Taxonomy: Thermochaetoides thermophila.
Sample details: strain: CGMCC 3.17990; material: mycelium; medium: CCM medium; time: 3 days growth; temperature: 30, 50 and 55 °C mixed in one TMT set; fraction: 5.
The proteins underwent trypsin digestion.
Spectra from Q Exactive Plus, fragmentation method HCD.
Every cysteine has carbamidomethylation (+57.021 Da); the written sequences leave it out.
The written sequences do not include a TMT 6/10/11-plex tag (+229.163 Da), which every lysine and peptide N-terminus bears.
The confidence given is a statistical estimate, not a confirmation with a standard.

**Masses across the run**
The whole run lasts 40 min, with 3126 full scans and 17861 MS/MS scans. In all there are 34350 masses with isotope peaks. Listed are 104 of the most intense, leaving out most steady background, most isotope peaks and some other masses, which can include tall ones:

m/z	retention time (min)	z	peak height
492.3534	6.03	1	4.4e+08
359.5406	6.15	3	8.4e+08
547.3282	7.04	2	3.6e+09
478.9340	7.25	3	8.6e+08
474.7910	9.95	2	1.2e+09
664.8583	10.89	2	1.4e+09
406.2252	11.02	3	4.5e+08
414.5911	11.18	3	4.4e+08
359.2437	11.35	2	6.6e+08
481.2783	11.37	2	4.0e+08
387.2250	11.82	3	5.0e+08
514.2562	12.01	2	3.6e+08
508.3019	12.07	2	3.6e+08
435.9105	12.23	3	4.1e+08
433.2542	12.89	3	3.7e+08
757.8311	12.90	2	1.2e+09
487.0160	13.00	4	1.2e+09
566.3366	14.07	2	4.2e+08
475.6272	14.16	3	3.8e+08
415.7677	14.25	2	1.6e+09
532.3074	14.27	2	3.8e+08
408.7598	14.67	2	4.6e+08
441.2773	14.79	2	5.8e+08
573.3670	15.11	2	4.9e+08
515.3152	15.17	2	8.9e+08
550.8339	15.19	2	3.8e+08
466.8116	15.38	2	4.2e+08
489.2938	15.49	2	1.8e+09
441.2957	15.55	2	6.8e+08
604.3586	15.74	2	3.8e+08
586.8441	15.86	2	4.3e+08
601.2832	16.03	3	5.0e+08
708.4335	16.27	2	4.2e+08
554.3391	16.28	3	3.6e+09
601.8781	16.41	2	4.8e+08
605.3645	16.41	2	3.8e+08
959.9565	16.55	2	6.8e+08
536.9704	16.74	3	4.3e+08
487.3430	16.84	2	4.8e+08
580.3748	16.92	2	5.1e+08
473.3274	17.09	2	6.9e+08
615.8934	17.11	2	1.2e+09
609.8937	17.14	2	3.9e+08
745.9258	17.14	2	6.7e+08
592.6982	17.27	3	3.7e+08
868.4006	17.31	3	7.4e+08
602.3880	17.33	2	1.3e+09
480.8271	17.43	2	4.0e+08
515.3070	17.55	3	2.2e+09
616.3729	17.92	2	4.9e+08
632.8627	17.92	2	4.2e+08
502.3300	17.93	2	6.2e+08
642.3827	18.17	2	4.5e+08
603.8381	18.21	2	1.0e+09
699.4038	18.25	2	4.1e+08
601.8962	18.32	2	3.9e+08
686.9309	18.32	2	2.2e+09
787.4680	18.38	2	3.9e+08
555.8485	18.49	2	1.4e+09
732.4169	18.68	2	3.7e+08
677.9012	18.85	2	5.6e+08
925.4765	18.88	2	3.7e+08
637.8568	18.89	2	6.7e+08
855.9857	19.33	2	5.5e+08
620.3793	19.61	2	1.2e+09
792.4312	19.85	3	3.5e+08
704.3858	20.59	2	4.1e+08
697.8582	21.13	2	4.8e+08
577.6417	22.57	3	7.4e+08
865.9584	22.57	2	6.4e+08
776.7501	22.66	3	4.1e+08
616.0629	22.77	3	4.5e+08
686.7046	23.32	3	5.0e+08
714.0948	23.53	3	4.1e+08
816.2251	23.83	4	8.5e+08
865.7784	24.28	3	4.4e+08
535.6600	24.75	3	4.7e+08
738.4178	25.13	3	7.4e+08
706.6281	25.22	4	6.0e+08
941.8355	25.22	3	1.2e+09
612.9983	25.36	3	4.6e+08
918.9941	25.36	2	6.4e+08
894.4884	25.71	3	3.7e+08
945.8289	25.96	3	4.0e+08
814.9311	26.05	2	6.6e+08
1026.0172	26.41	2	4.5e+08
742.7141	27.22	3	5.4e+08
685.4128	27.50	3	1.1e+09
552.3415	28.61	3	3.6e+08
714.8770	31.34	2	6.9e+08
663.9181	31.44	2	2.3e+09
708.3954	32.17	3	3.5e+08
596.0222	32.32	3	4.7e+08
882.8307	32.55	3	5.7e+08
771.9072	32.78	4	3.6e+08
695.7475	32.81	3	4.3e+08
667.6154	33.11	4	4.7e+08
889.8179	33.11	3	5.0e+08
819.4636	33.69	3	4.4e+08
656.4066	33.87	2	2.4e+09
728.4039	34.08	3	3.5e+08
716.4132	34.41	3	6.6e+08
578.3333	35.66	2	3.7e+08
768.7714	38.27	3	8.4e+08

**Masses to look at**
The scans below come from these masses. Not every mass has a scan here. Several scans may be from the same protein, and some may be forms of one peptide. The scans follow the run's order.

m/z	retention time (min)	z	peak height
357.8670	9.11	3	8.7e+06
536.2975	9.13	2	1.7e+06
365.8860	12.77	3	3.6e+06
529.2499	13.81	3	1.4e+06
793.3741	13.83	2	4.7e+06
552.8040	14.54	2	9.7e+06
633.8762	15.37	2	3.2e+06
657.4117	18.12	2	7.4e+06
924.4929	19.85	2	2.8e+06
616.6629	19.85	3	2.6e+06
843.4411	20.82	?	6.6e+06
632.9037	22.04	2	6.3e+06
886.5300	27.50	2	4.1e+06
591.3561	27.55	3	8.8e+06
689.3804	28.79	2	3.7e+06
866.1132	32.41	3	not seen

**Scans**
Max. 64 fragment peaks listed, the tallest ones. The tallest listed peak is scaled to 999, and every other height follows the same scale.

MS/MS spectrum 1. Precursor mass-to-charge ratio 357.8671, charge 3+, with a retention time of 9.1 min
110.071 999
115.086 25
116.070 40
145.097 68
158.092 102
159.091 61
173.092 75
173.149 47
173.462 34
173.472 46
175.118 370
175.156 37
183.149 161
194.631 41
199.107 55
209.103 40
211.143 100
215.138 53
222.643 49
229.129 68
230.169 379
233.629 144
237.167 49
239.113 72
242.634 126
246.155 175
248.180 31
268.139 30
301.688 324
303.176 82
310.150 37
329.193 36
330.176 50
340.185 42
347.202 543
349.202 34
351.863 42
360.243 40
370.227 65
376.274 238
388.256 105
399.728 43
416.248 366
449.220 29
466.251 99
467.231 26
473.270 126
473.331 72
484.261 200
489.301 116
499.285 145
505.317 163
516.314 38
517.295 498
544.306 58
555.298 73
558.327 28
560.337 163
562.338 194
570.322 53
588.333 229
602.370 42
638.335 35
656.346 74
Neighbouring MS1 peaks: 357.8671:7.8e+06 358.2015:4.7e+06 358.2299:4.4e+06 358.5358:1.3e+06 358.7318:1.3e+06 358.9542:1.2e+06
Rank 1: WTAHTAR 99%
Annotation:
110.071 999 imm H
115.086 25 ?
116.070 40 ?
145.097 68 internal TA-CO
158.092 102 y1-NH3+
159.091 61 imm W
173.092 75 internal TA
173.149 47 ?
173.462 34 ?
173.472 46 ?
175.118 370 y1+
175.156 37 ?
183.149 161 ?
194.631 41 ?
199.107 55 ?
209.103 40 internal AH
211.143 100 ?
215.138 53 ?
222.643 49 ?
229.129 68 y2-NH3+
230.169 379 whole tag
233.629 144 y4-H2O++
237.167 49 ?
239.113 72 internal HT
242.634 126 y4++
246.155 175 y2+
248.180 31 ?
268.139 30 ?
301.688 324 ?
303.176 82 ?
310.150 37 internal TAH
329.193 36 y3-H2O+
330.176 50 y3-NH3+
340.185 42 ?
347.202 543 y3+
349.202 34 ?
351.863 42 parent-H2O+++
360.243 40 ?
370.227 65 ?
376.274 238 ?
388.256 105 a1+
399.728 43 ?
416.248 366 b1+
449.220 29 ?
466.251 99 y4-H2O+
467.231 26 y4-NH3+
473.270 126 ?
473.331 72 ?
484.261 200 y4+
489.301 116 a2+
499.285 145 b2-H2O+
505.317 163 ?
516.314 38 ?
517.295 498 b2+
544.306 58 ?
555.298 73 y5+
558.327 28 ?
560.337 163 a3+
562.338 194 ?
570.322 53 b3-H2O+
588.333 229 b3+
602.370 42 ?
638.335 35 y6-H2O+
656.346 74 y6+

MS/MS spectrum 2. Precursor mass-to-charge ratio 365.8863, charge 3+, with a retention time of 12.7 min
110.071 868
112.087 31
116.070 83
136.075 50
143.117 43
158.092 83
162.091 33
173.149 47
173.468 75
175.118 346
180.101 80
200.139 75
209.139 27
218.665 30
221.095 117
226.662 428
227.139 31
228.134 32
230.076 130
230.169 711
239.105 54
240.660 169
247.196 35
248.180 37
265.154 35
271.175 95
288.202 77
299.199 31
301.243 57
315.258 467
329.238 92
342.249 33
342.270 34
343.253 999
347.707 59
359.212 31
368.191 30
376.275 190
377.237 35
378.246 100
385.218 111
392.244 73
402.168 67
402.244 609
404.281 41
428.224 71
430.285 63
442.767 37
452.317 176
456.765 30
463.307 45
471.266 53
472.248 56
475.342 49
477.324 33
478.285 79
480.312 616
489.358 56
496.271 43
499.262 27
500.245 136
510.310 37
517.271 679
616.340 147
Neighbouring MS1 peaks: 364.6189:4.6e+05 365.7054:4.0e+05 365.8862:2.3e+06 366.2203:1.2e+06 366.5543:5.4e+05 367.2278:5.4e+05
Rank 1: IHVN(+0.98)NLR 99%
Annotation:
110.071 868 imm H
112.087 31 imm R-NH3
116.070 83 ?
136.075 50 ?
143.117 43 ?
158.092 83 y1-NH3+
162.091 33 ?
173.149 47 ?
173.468 75 ?
175.118 346 y1+
180.101 80 ?
200.139 75 internal NL-CO
209.139 27 ?
218.665 30 ?
221.095 117 ?
226.662 428 ?
227.139 31 ?
228.134 32 internal NL
230.076 130 internal N(+0.98)N
230.169 711 whole tag
239.105 54 ?
240.660 169 b2++
247.196 35 ?
248.180 37 ?
265.154 35 ?
271.175 95 y2-NH3+
288.202 77 y2+
299.199 31 ?
301.243 57 ?
315.258 467 a1+
329.238 92 ?
342.249 33 ?
342.270 34 ?
343.253 999 b1+
347.707 59 b4++
359.212 31 ?
368.191 30 ?
376.275 190 ?
377.237 35 ?
378.246 100 ?
385.218 111 y3-NH3+
392.244 73 ?
402.168 67 ?
402.244 609 y3+
404.281 41 ?
428.224 71 ?
430.285 63 ?
442.767 37 ?
452.317 176 a2+
456.765 30 ?
463.307 45 ?
471.266 53 ?
472.248 56 ?
475.342 49 ?
477.324 33 ?
478.285 79 ?
480.312 616 b2+
489.358 56 ?
496.271 43 ?
499.262 27 y4-H2O+
500.245 136 y4-NH3+
510.310 37 ?
517.271 679 y4+
616.340 147 y5+

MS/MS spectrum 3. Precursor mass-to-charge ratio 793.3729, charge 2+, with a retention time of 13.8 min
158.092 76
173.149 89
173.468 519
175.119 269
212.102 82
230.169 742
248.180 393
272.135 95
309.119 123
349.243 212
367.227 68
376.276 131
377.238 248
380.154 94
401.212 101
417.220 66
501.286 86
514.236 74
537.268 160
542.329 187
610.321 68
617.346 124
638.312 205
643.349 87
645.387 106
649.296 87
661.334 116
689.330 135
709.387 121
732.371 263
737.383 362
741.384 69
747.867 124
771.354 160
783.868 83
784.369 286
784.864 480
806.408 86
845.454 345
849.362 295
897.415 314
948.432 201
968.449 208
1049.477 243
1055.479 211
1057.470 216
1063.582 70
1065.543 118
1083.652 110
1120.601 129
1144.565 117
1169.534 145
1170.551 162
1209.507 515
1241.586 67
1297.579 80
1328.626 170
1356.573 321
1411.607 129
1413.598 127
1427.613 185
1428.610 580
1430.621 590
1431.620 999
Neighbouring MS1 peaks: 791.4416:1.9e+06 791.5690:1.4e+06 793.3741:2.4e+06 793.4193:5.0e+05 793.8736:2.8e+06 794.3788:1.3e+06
Rank 1: FCTVCASNQNR 99%
Annotation:
158.092 76 y1-NH3+
173.149 89 ?
173.468 519 ?
175.119 269 y1+
212.102 82 ?
230.169 742 whole tag
248.180 393 ?
272.135 95 y2-NH3+
309.119 123 ?
349.243 212 a1+
367.227 68 ?
376.276 131 ?
377.238 248 b1+
380.154 94 ?
401.212 101 ?
417.220 66 y3+
501.286 86 ?
514.236 74 y4-NH3+
537.268 160 b2+
542.329 187 ?
610.321 68 a3+
617.346 124 ?
638.312 205 b3+
643.349 87 ?
645.387 106 ?
649.296 87 ?
661.334 116 ?
689.330 135 y6+
709.387 121 a4+
732.371 263 ?
737.383 362 b4+
741.384 69 ?
747.867 124 ?
771.354 160 ?
783.868 83 ?
784.369 286 parent-H2O++
784.864 480 parent-NH3++
806.408 86 ?
845.454 345 ?
849.362 295 y7+
897.415 314 b5+
948.432 201 y8+
968.449 208 b6+
1049.477 243 y9+
1055.479 211 b7+
1057.470 216 ?
1063.582 70 ?
1065.543 118 ?
1083.652 110 ?
1120.601 129 ?
1144.565 117 ?
1169.534 145 b8+
1170.551 162 ?
1209.507 515 y10+
1241.586 67 ?
1297.579 80 b9+
1328.626 170 ?
1356.573 321 ?
1411.607 129 ?
1413.598 127 ?
1427.613 185 ?
1428.610 580 ?
1430.621 590 ?
1431.620 999 ?

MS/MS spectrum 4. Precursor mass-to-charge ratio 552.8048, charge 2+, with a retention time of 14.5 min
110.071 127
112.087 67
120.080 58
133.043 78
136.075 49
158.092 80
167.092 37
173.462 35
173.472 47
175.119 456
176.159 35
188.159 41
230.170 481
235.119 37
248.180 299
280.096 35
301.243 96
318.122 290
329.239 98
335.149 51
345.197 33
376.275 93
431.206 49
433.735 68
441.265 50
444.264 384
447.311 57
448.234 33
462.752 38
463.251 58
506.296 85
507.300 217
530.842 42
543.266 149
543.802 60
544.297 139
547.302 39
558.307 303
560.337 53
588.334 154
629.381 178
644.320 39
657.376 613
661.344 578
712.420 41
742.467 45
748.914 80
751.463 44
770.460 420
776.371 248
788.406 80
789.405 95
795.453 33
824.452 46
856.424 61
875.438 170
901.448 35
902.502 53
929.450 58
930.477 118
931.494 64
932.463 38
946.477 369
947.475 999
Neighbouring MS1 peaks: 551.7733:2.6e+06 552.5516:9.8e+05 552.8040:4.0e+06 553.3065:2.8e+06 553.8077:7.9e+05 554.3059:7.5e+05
Rank 1: VDNVICR 99%
Annotation:
110.071 127 ?
112.087 67 imm R-NH3
120.080 58 ?
133.043 78 imm C(cam)
136.075 49 ?
158.092 80 y1-NH3+
167.092 37 ?
173.462 35 ?
173.472 47 ?
175.119 456 y1+
176.159 35 ?
188.159 41 ?
230.170 481 whole tag
235.119 37 ?
248.180 299 ?
280.096 35 ?
301.243 96 a1+
318.122 290 y2-NH3+
329.239 98 b1+
335.149 51 y2+
345.197 33 ?
376.275 93 ?
431.206 49 y3-NH3+
433.735 68 ?
441.265 50 ?
444.264 384 b2+
447.311 57 ?
448.234 33 y3+
462.752 38 ?
463.251 58 ?
506.296 85 ?
507.300 217 ?
530.842 42 ?
543.266 149 ?
543.802 60 parent-H2O++
544.297 139 parent-NH3++
547.302 39 y4+
558.307 303 b3+
560.337 53 ?
588.334 154 ?
629.381 178 a4+
644.320 39 y5-NH3+
657.376 613 b4+
661.344 578 y5+
712.420 41 ?
742.467 45 a5+
748.914 80 ?
751.463 44 ?
770.460 420 b5+
776.371 248 y6+
788.406 80 ?
789.405 95 ?
795.453 33 ?
824.452 46 ?
856.424 61 ?
875.438 170 ?
901.448 35 ?
902.502 53 ?
929.450 58 ?
930.477 118 ?
931.494 64 ?
932.463 38 ?
946.477 369 ?
947.475 999 ?

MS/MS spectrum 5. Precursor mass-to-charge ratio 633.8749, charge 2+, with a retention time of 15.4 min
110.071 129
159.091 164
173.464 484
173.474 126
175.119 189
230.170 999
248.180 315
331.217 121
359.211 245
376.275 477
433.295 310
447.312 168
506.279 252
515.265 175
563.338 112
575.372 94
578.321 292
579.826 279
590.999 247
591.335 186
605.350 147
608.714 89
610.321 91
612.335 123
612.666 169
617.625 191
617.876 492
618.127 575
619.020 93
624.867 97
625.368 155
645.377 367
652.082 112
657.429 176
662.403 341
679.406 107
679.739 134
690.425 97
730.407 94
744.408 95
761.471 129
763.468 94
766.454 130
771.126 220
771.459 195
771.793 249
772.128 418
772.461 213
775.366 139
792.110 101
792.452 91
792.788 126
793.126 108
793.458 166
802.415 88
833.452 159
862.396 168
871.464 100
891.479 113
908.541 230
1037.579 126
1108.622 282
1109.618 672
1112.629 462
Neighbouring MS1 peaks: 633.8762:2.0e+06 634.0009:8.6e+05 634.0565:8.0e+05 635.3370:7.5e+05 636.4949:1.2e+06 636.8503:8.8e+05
Rank 1: EFVSQAK 99%
Annotation:
110.071 129 ?
159.091 164 ?
173.464 484 ?
173.474 126 ?
175.119 189 ?
230.170 999 whole tag
248.180 315 ?
331.217 121 a1+
359.211 245 b1+
376.275 477 y1+
433.295 310 ?
447.312 168 y2+
506.279 252 b2+
515.265 175 ?
563.338 112 ?
575.372 94 y3+
578.321 292 ?
579.826 279 ?
590.999 247 ?
591.335 186 ?
605.350 147 b3+
608.714 89 ?
610.321 91 ?
612.335 123 ?
612.666 169 ?
617.625 191 ?
617.876 492 ?
618.127 575 ?
619.020 93 ?
624.867 97 parent-H2O++
625.368 155 parent-NH3++
645.377 367 y4-NH3+
652.082 112 ?
657.429 176 ?
662.403 341 y4+
679.406 107 ?
679.739 134 ?
690.425 97 ?
730.407 94 ?
744.408 95 ?
761.471 129 y5+
763.468 94 ?
766.454 130 ?
771.126 220 ?
771.459 195 ?
771.793 249 ?
772.128 418 ?
772.461 213 ?
775.366 139 ?
792.110 101 ?
792.452 91 ?
792.788 126 ?
793.126 108 ?
793.458 166 ?
802.415 88 ?
833.452 159 ?
862.396 168 ?
871.464 100 ?
891.479 113 b6+
908.541 230 y6+
1037.579 126 ?
1108.622 282 ?
1109.618 672 ?
1112.629 462 ?

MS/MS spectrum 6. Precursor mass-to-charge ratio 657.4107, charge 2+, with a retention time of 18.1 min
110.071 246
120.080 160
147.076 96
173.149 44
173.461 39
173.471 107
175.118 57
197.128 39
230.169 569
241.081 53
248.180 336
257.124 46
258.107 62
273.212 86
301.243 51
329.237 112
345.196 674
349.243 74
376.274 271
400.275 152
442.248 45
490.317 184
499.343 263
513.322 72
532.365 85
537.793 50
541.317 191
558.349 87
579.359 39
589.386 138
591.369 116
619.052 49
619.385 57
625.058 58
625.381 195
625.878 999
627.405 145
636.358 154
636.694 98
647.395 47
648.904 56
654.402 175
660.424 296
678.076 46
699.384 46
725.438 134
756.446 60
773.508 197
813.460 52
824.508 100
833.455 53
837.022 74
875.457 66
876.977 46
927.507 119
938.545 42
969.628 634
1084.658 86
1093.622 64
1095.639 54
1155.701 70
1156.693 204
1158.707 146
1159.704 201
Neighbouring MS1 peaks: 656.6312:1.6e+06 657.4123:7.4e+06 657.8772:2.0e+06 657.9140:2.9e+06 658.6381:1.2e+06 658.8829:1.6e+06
Rank 1: DPVIAVNK 99%
Annotation:
110.071 246 ?
120.080 160 ?
147.076 96 ?
173.149 44 ?
173.461 39 ?
173.471 107 ?
175.118 57 ?
197.128 39 ?
230.169 569 whole tag
241.081 53 ?
248.180 336 ?
257.124 46 ?
258.107 62 ?
273.212 86 ?
301.243 51 ?
329.237 112 ?
345.196 674 b1+
349.243 74 ?
376.274 271 y1+
400.275 152 ?
442.248 45 b2+
490.317 184 y2+
499.343 263 ?
513.322 72 a3+
532.365 85 ?
537.793 50 ?
541.317 191 b3+
558.349 87 ?
579.359 39 ?
589.386 138 y3+
591.369 116 ?
619.052 49 ?
619.385 57 ?
625.058 58 ?
625.381 195 ?
625.878 999 ?
627.405 145 ?
636.358 154 ?
636.694 98 ?
647.395 47 ?
648.904 56 parent-NH3++
654.402 175 b4+
660.424 296 y4+
678.076 46 ?
699.384 46 ?
725.438 134 b5+
756.446 60 ?
773.508 197 y5+
813.460 52 ?
824.508 100 b6+
833.455 53 ?
837.022 74 ?
875.457 66 ?
876.977 46 ?
927.507 119 ?
938.545 42 b7+
969.628 634 y7+
1084.658 86 ?
1093.622 64 ?
1095.639 54 ?
1155.701 70 ?
1156.693 204 ?
1158.707 146 ?
1159.704 201 ?

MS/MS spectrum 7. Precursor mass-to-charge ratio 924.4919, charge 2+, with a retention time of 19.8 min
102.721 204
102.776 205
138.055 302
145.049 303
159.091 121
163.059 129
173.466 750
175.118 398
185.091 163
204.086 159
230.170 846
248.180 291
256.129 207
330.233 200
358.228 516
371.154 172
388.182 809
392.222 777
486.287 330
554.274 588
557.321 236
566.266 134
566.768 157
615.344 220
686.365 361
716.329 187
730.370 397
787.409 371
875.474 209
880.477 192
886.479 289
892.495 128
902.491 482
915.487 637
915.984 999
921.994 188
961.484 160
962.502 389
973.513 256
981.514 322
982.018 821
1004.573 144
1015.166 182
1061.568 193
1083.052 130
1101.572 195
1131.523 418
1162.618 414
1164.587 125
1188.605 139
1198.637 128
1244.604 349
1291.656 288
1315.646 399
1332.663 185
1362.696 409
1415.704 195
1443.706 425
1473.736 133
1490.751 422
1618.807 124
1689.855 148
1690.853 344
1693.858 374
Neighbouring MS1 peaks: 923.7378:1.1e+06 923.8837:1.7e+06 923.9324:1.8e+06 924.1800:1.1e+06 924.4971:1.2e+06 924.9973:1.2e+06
Rank 1: QQAETVSGASVTVWR 99%
Annotation:
102.721 204 ?
102.776 205 ?
138.055 302 ?
145.049 303 ?
159.091 121 imm W
163.059 129 ?
173.466 750 ?
175.118 398 y1+
185.091 163 ?
204.086 159 ?
230.170 846 whole tag
248.180 291 ?
256.129 207 ?
330.233 200 a1+
358.228 516 b1+
371.154 172 ?
388.182 809 ?
392.222 777 ?
486.287 330 b2+
554.274 588 ?
557.321 236 b3+
566.266 134 ?
566.768 157 ?
615.344 220 ?
686.365 361 b4+
716.329 187 ?
730.370 397 ?
787.409 371 b5+
875.474 209 y8+
880.477 192 ?
886.479 289 b6+
892.495 128 ?
902.491 482 ?
915.487 637 parent-H2O++
915.984 999 parent-NH3++
921.994 188 ?
961.484 160 ?
962.502 389 y9+
973.513 256 b7+
981.514 322 ?
982.018 821 ?
1004.573 144 ?
1015.166 182 ?
1061.568 193 y10+
1083.052 130 ?
1101.572 195 b9+
1131.523 418 ?
1162.618 414 y11+
1164.587 125 ?
1188.605 139 b10+
1198.637 128 ?
1244.604 349 ?
1291.656 288 y12+
1315.646 399 ?
1332.663 185 ?
1362.696 409 y13+
1415.704 195 ?
1443.706 425 ?
1473.736 133 y14-NH3+
1490.751 422 y14+
1618.807 124 ?
1689.855 148 ?
1690.853 344 ?
1693.858 374 ?

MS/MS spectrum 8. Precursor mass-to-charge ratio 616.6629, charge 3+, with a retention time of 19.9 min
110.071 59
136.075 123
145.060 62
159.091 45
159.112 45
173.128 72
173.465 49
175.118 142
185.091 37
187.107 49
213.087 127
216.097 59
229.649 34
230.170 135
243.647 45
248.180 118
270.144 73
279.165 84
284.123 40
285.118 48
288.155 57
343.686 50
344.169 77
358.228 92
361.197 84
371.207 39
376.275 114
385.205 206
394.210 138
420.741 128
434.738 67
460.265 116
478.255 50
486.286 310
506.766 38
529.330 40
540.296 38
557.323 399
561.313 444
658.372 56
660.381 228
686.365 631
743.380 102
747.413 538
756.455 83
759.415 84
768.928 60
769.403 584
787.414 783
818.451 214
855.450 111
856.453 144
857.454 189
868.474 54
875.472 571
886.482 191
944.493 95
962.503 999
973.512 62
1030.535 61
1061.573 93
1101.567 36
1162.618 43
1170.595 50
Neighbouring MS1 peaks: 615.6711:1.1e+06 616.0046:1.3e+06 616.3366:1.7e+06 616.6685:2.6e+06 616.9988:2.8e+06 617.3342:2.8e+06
The same neutral mass as scan 7, in a different charge state and at about the same time. Recurring here: scan 7's b6+, b7+, b9+, y1+, y8+, y9+, y10+ and y11+.
Rank 1: QQAETVSGASVTVWR 99%
Annotation:
110.071 59 ?
136.075 123 ?
145.060 62 internal SG
159.091 45 imm W
159.112 45 internal VS-CO
173.128 72 ?
173.465 49 ?
175.118 142 y1+
185.091 37 ?
187.107 49 internal VS
213.087 127 ?
216.097 59 internal SGA
229.649 34 ?
230.170 135 whole tag
243.647 45 ?
248.180 118 ?
270.144 73 internal TVS-H2O
279.165 84 ?
284.123 40 ?
285.118 48 ?
288.155 57 internal TVS
343.686 50 ?
344.169 77 y2-NH3+
358.228 92 b1+
361.197 84 y2+
371.207 39 ?
376.275 114 ?
385.205 206 ?
394.210 138 ?
420.741 128 ?
434.738 67 ?
460.265 116 y3+
478.255 50 ?
486.286 310 b2+
506.766 38 ?
529.330 40 a3+
540.296 38 b3-NH3+
557.323 399 b3+
561.313 444 y4+
658.372 56 a4+
660.381 228 y5+
686.365 631 b4+
743.380 102 ?
747.413 538 y6+
756.455 83 ?
759.415 84 a5+
768.928 60 ?
769.403 584 b5-H2O+
787.414 783 b5+
818.451 214 y7+
855.450 111 ?
856.453 144 ?
857.454 189 y8-H2O+
868.474 54 b6-H2O+
875.472 571 y8+
886.482 191 b6+
944.493 95 y9-H2O+
962.503 999 y9+
973.512 62 b7+
1030.535 61 b8+
1061.573 93 y10+
1101.567 36 b9+
1162.618 43 y11+
1170.595 50 b10-H2O+

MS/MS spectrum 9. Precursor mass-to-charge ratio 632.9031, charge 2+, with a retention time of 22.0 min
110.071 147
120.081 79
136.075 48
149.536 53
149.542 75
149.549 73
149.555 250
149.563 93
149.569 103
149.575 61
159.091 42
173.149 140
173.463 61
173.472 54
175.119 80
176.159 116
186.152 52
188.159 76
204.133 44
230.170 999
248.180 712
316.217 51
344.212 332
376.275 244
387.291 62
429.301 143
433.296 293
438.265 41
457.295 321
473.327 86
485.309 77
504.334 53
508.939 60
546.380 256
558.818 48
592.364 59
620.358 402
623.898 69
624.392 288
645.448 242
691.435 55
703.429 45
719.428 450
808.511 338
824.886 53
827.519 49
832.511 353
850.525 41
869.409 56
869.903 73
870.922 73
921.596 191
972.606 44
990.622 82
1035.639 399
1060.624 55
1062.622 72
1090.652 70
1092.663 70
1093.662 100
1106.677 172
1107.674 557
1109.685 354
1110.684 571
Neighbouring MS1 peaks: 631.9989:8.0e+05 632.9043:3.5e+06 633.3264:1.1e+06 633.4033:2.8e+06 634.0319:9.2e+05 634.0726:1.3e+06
Rank 1: LNYVLGK 55%; else NLYVLGK 40%
Annotation (best match):
110.071 147 ?
120.081 79 ?
136.075 48 imm Y
149.536 53 ?
149.542 75 ?
149.549 73 ?
149.555 250 ?
149.563 93 ?
149.569 103 ?
149.575 61 ?
159.091 42 ?
173.149 140 ?
173.463 61 ?
173.472 54 ?
175.119 80 ?
176.159 116 ?
186.152 52 ?
188.159 76 ?
204.133 44 ?
230.170 999 whole tag
248.180 712 ?
316.217 51 ?
344.212 332 ?
376.275 244 y1+
387.291 62 ?
429.301 143 a2+
433.296 293 y2+
438.265 41 ?
457.295 321 b2+
473.327 86 ?
485.309 77 ?
504.334 53 ?
508.939 60 ?
546.380 256 y3+
558.818 48 ?
592.364 59 a3+
620.358 402 b3+
623.898 69 parent-H2O++
624.392 288 parent-NH3++
645.448 242 y4+
691.435 55 a4+
703.429 45 ?
719.428 450 b4+
808.511 338 y5+
824.886 53 ?
827.519 49 ?
832.511 353 b5+
850.525 41 ?
869.409 56 ?
869.903 73 ?
870.922 73 ?
921.596 191 ?
972.606 44 ?
990.622 82 ?
1035.639 399 ?
1060.624 55 ?
1062.622 72 ?
1090.652 70 ?
1092.663 70 ?
1093.662 100 ?
1106.677 172 ?
1107.674 557 ?
1109.685 354 ?
1110.684 571 ?

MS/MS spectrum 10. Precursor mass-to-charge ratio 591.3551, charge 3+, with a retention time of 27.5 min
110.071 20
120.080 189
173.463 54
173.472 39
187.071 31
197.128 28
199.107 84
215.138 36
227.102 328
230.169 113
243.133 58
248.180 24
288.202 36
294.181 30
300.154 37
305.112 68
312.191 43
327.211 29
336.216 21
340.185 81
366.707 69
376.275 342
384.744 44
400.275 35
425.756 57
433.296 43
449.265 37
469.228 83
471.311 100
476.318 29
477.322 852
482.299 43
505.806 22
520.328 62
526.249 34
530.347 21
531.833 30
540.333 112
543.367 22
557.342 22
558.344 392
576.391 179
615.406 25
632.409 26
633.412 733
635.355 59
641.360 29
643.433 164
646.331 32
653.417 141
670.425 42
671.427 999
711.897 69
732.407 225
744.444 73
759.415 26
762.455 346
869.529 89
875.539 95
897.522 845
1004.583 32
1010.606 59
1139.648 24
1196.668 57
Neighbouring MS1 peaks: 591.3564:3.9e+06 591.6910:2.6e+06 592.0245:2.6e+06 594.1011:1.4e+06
Rank 1: GIASLPEIEGVTK 99%
Annotation:
110.071 20 ?
120.080 189 ?
173.463 54 ?
173.472 39 ?
187.071 31 internal EG
197.128 28 ?
199.107 84 internal PE-CO
215.138 36 internal EI-CO
227.102 328 internal PE
230.169 113 whole tag
243.133 58 internal EI
248.180 24 ?
288.202 36 ?
294.181 30 ?
300.154 37 internal IEG
305.112 68 ?
312.191 43 ?
327.211 29 ?
336.216 21 ?
340.185 81 internal LPE
366.707 69 ?
376.275 342 y1+
384.744 44 ?
400.275 35 b2+
425.756 57 ?
433.296 43 ?
449.265 37 ?
469.228 83 internal PEIE
471.311 100 b3+
476.318 29 ?
477.322 852 y2+
482.299 43 ?
505.806 22 ?
520.328 62 ?
526.249 34 internal PEIEG
530.347 21 a4+
531.833 30 ?
540.333 112 b4-H2O+
543.367 22 ?
557.342 22 ?
558.344 392 b4+
576.391 179 y3+
615.406 25 y4-H2O+
632.409 26 ?
633.412 733 y4+
635.355 59 ?
641.360 29 ?
643.433 164 a5+
646.331 32 ?
653.417 141 b5-H2O+
670.425 42 ?
671.427 999 b5+
711.897 69 ?
732.407 225 ?
744.444 73 y5-H2O+
759.415 26 ?
762.455 346 y5+
869.529 89 a7+
875.539 95 y6+
897.522 845 b7+
1004.583 32 y7+
1010.606 59 b8+
1139.648 24 b9+
1196.668 57 b10+

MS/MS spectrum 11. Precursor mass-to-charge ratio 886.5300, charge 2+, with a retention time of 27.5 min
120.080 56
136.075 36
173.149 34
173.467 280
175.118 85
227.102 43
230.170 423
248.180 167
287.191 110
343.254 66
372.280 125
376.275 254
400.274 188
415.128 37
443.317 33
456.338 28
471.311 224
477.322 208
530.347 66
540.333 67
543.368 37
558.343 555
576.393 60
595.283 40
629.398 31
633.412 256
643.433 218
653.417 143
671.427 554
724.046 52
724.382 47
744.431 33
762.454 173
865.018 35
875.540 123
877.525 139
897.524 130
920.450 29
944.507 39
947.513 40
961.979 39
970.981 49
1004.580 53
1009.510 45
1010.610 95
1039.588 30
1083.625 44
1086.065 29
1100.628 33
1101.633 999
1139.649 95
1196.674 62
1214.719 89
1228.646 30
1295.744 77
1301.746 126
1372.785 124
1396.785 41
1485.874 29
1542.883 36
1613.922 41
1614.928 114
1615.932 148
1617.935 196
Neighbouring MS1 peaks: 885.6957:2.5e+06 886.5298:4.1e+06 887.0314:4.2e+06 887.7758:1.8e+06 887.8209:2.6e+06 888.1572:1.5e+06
Same neutral mass as scan 10, at another charge and at about the same time. Recurring here: scan 10's b10+, y1+, y2+, y3+, y4+, y5+, y6+ and y7+.
Rank 1: GIASLPEIEGVTK 99%
Annotation:
120.080 56 ?
136.075 36 ?
173.149 34 ?
173.467 280 ?
175.118 85 ?
227.102 43 internal PE
230.170 423 whole tag
248.180 167 ?
287.191 110 b1+
343.254 66 ?
372.280 125 a2+
376.275 254 y1+
400.274 188 b2+
415.128 37 ?
443.317 33 a3+
456.338 28 ?
471.311 224 b3+
477.322 208 y2+
530.347 66 a4+
540.333 67 b4-H2O+
543.368 37 ?
558.343 555 b4+
576.393 60 y3+
595.283 40 ?
629.398 31 ?
633.412 256 y4+
643.433 218 a5+
653.417 143 b5-H2O+
671.427 554 b5+
724.046 52 ?
724.382 47 ?
744.431 33 ?
762.454 173 y5+
865.018 35 ?
875.540 123 y6+
877.525 139 parent-H2O++
897.524 130 b7+
920.450 29 ?
944.507 39 ?
947.513 40 ?
961.979 39 ?
970.981 49 ?
1004.580 53 y7+
1009.510 45 ?
1010.610 95 b8+
1039.588 30 ?
1083.625 44 y8-H2O+
1086.065 29 ?
1100.628 33 ?
1101.633 999 y8+
1139.649 95 b9+
1196.674 62 b10+
1214.719 89 y9+
1228.646 30 ?
1295.744 77 b11+
1301.746 126 y10+
1372.785 124 y11+
1396.785 41 b12+
1485.874 29 y12+
1542.883 36 ?
1613.922 41 ?
1614.928 114 ?
1615.932 148 ?
1617.935 196 ?

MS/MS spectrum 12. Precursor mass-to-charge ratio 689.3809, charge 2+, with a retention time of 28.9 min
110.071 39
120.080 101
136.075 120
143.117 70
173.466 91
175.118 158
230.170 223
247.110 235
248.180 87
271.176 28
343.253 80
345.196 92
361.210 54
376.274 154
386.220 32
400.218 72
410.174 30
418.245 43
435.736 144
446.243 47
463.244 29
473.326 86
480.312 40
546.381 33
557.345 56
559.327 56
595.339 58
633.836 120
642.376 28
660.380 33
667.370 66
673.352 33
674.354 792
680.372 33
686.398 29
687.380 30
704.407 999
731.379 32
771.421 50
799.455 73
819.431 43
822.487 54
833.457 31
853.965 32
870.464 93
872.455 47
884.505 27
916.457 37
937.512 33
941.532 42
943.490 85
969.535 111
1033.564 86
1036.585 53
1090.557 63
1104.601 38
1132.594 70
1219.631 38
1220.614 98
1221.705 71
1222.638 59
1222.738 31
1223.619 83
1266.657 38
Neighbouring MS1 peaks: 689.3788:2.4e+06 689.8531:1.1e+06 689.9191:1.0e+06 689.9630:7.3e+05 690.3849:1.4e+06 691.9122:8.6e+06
Rank 1: DTIDPTAFLR 99%
Annotation:
110.071 39 ?
120.080 101 imm F
136.075 120 ?
143.117 70 ?
173.466 91 ?
175.118 158 y1+
230.170 223 whole tag
247.110 235 ?
248.180 87 ?
271.176 28 y2-NH3+
343.253 80 ?
345.196 92 b1+
361.210 54 ?
376.274 154 ?
386.220 32 ?
400.218 72 ?
410.174 30 ?
418.245 43 a2+
435.736 144 ?
446.243 47 b2+
463.244 29 ?
473.326 86 ?
480.312 40 ?
546.381 33 ?
557.345 56 ?
559.327 56 b3+
595.339 58 ?
633.836 120 ?
642.376 28 ?
660.380 33 ?
667.370 66 ?
673.352 33 ?
674.354 792 b4+
680.372 33 parent-H2O++
686.398 29 y6-H2O+
687.380 30 y6-NH3+
704.407 999 y6+
731.379 32 ?
771.421 50 ?
799.455 73 ?
819.431 43 y7+
822.487 54 ?
833.457 31 ?
853.965 32 ?
870.464 93 ?
872.455 47 b6+
884.505 27 ?
916.457 37 ?
937.512 33 ?
941.532 42 ?
943.490 85 b7+
969.535 111 ?
1033.564 86 y9+
1036.585 53 ?
1090.557 63 b8+
1104.601 38 ?
1132.594 70 ?
1219.631 38 ?
1220.614 98 ?
1221.705 71 ?
1222.638 59 ?
1222.738 31 ?
1223.619 83 ?
1266.657 38 ?

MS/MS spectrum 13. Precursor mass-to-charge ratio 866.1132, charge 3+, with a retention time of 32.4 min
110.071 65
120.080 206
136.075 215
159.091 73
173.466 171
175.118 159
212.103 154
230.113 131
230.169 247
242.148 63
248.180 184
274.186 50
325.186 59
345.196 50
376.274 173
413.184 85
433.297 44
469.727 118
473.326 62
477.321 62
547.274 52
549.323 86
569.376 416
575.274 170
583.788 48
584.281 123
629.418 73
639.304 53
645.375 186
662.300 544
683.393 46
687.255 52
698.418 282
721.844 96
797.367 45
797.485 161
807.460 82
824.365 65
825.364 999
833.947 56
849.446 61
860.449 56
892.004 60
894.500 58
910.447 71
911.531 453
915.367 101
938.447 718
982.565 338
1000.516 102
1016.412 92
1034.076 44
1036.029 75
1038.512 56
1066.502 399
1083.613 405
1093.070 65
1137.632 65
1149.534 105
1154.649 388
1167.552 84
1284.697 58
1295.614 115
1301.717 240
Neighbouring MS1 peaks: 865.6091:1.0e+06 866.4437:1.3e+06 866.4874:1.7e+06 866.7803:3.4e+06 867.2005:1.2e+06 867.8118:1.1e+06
Rank 1: DAMDYLQTQFATANVEPVVVR 99%
Annotation:
110.071 65 ?
120.080 206 imm F
136.075 215 imm Y
159.091 73 ?
173.466 171 ?
175.118 159 y1+
212.103 154 internal QT-H2O
230.113 131 internal QT
230.169 247 whole tag
242.148 63 internal LQ
248.180 184 ?
274.186 50 y2+
325.186 59 ?
345.196 50 b1+
376.274 173 ?
413.184 85 ?
433.297 44 ?
469.727 118 ?
473.326 62 ?
477.321 62 ?
547.274 52 b3+
549.323 86 ?
569.376 416 y5+
575.274 170 ?
583.788 48 ?
584.281 123 ?
629.418 73 ?
639.304 53 ?
645.375 186 ?
662.300 544 b4+
683.393 46 ?
687.255 52 ?
698.418 282 y6+
721.844 96 ?
797.367 45 a5+
797.485 161 y7+
807.460 82 ?
824.365 65 ?
825.364 999 b5+
833.947 56 ?
849.446 61 ?
860.449 56 ?
892.004 60 ?
894.500 58 y8-NH3+
910.447 71 a6+
911.531 453 y8+
915.367 101 ?
938.447 718 b6+
982.565 338 y9+
1000.516 102 ?
1016.412 92 ?
1034.076 44 ?
1036.029 75 ?
1038.512 56 a7+
1066.502 399 b7+
1083.613 405 y10+
1093.070 65 ?
1137.632 65 y11-NH3+
1149.534 105 b8-H2O+
1154.649 388 y11+
1167.552 84 b8+
1284.697 58 y12-NH3+
1295.614 115 b9+
1301.717 240 y12+

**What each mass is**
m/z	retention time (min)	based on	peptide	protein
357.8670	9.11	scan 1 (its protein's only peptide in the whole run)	WTAHTAR	Putative actin cortical patch component protein (G0S9J1) (rests on one peptide)
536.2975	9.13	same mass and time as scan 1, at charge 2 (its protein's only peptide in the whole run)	WTAHTAR	Putative actin cortical patch component protein (G0S9J1) (rests on one peptide)
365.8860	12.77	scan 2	IHVN(+0.98)NLR	ABC transporter domain-containing protein (G0S8U8)
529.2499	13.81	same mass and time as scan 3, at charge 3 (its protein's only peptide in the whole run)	FCTVCASNQNR	RNA polymerase II subunit A C-terminal domain phosphatase SSU72 (G0SF07) (rests on one peptide)
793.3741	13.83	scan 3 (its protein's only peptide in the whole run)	FCTVCASNQNR	RNA polymerase II subunit A C-terminal domain phosphatase SSU72 (G0SF07) (rests on one peptide)
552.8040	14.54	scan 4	VDNVICR	KH RNA-binding domain-containing protein (G0S8E3)
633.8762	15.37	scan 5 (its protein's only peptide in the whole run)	EFVSQAK	Histone deacetylase-like protein (G0RZU2) (rests on one peptide)
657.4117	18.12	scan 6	DPVIAVNK	ABC transporter domain-containing protein (G0S8U8)
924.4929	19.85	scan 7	QQAETVSGASVTVWR	ABC transporter domain-containing protein (G0S8U8)
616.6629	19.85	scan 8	QQAETVSGASVTVWR	ABC transporter domain-containing protein (G0S8U8)
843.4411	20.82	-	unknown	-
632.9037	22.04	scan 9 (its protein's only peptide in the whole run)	LNYVLGK (uncertain)	SET domain-containing protein (G0S4Y0), if the peptide is right (rests on one peptide)
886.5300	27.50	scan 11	GIASLPEIEGVTK	ABC transporter domain-containing protein (G0S8U8)
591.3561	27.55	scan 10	GIASLPEIEGVTK	ABC transporter domain-containing protein (G0S8U8)
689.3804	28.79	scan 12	DTIDPTAFLR	ABC transporter domain-containing protein (G0S8U8)
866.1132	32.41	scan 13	DAMDYLQTQFATANVEPVVVR	KH RNA-binding domain-containing protein (G0S8E3)

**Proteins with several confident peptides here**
- Scans 2, 6, 7, 8, 10, 11 and 12: 5 peptides of ABC transporter domain-containing protein (CTHT_0043490, G0S8U8, Chaetomium thermophilum). These scans cover residues 104-118, 492-499, 698-717 and 916-925 of its 1631 residues.
- Scans 4 and 13: 2 peptides of KH RNA-binding domain-containing protein (CTHT_0029580, G0S8E3, Chaetomium thermophilum). These scans cover residues 612-618 and 782-802 of its 983 residues.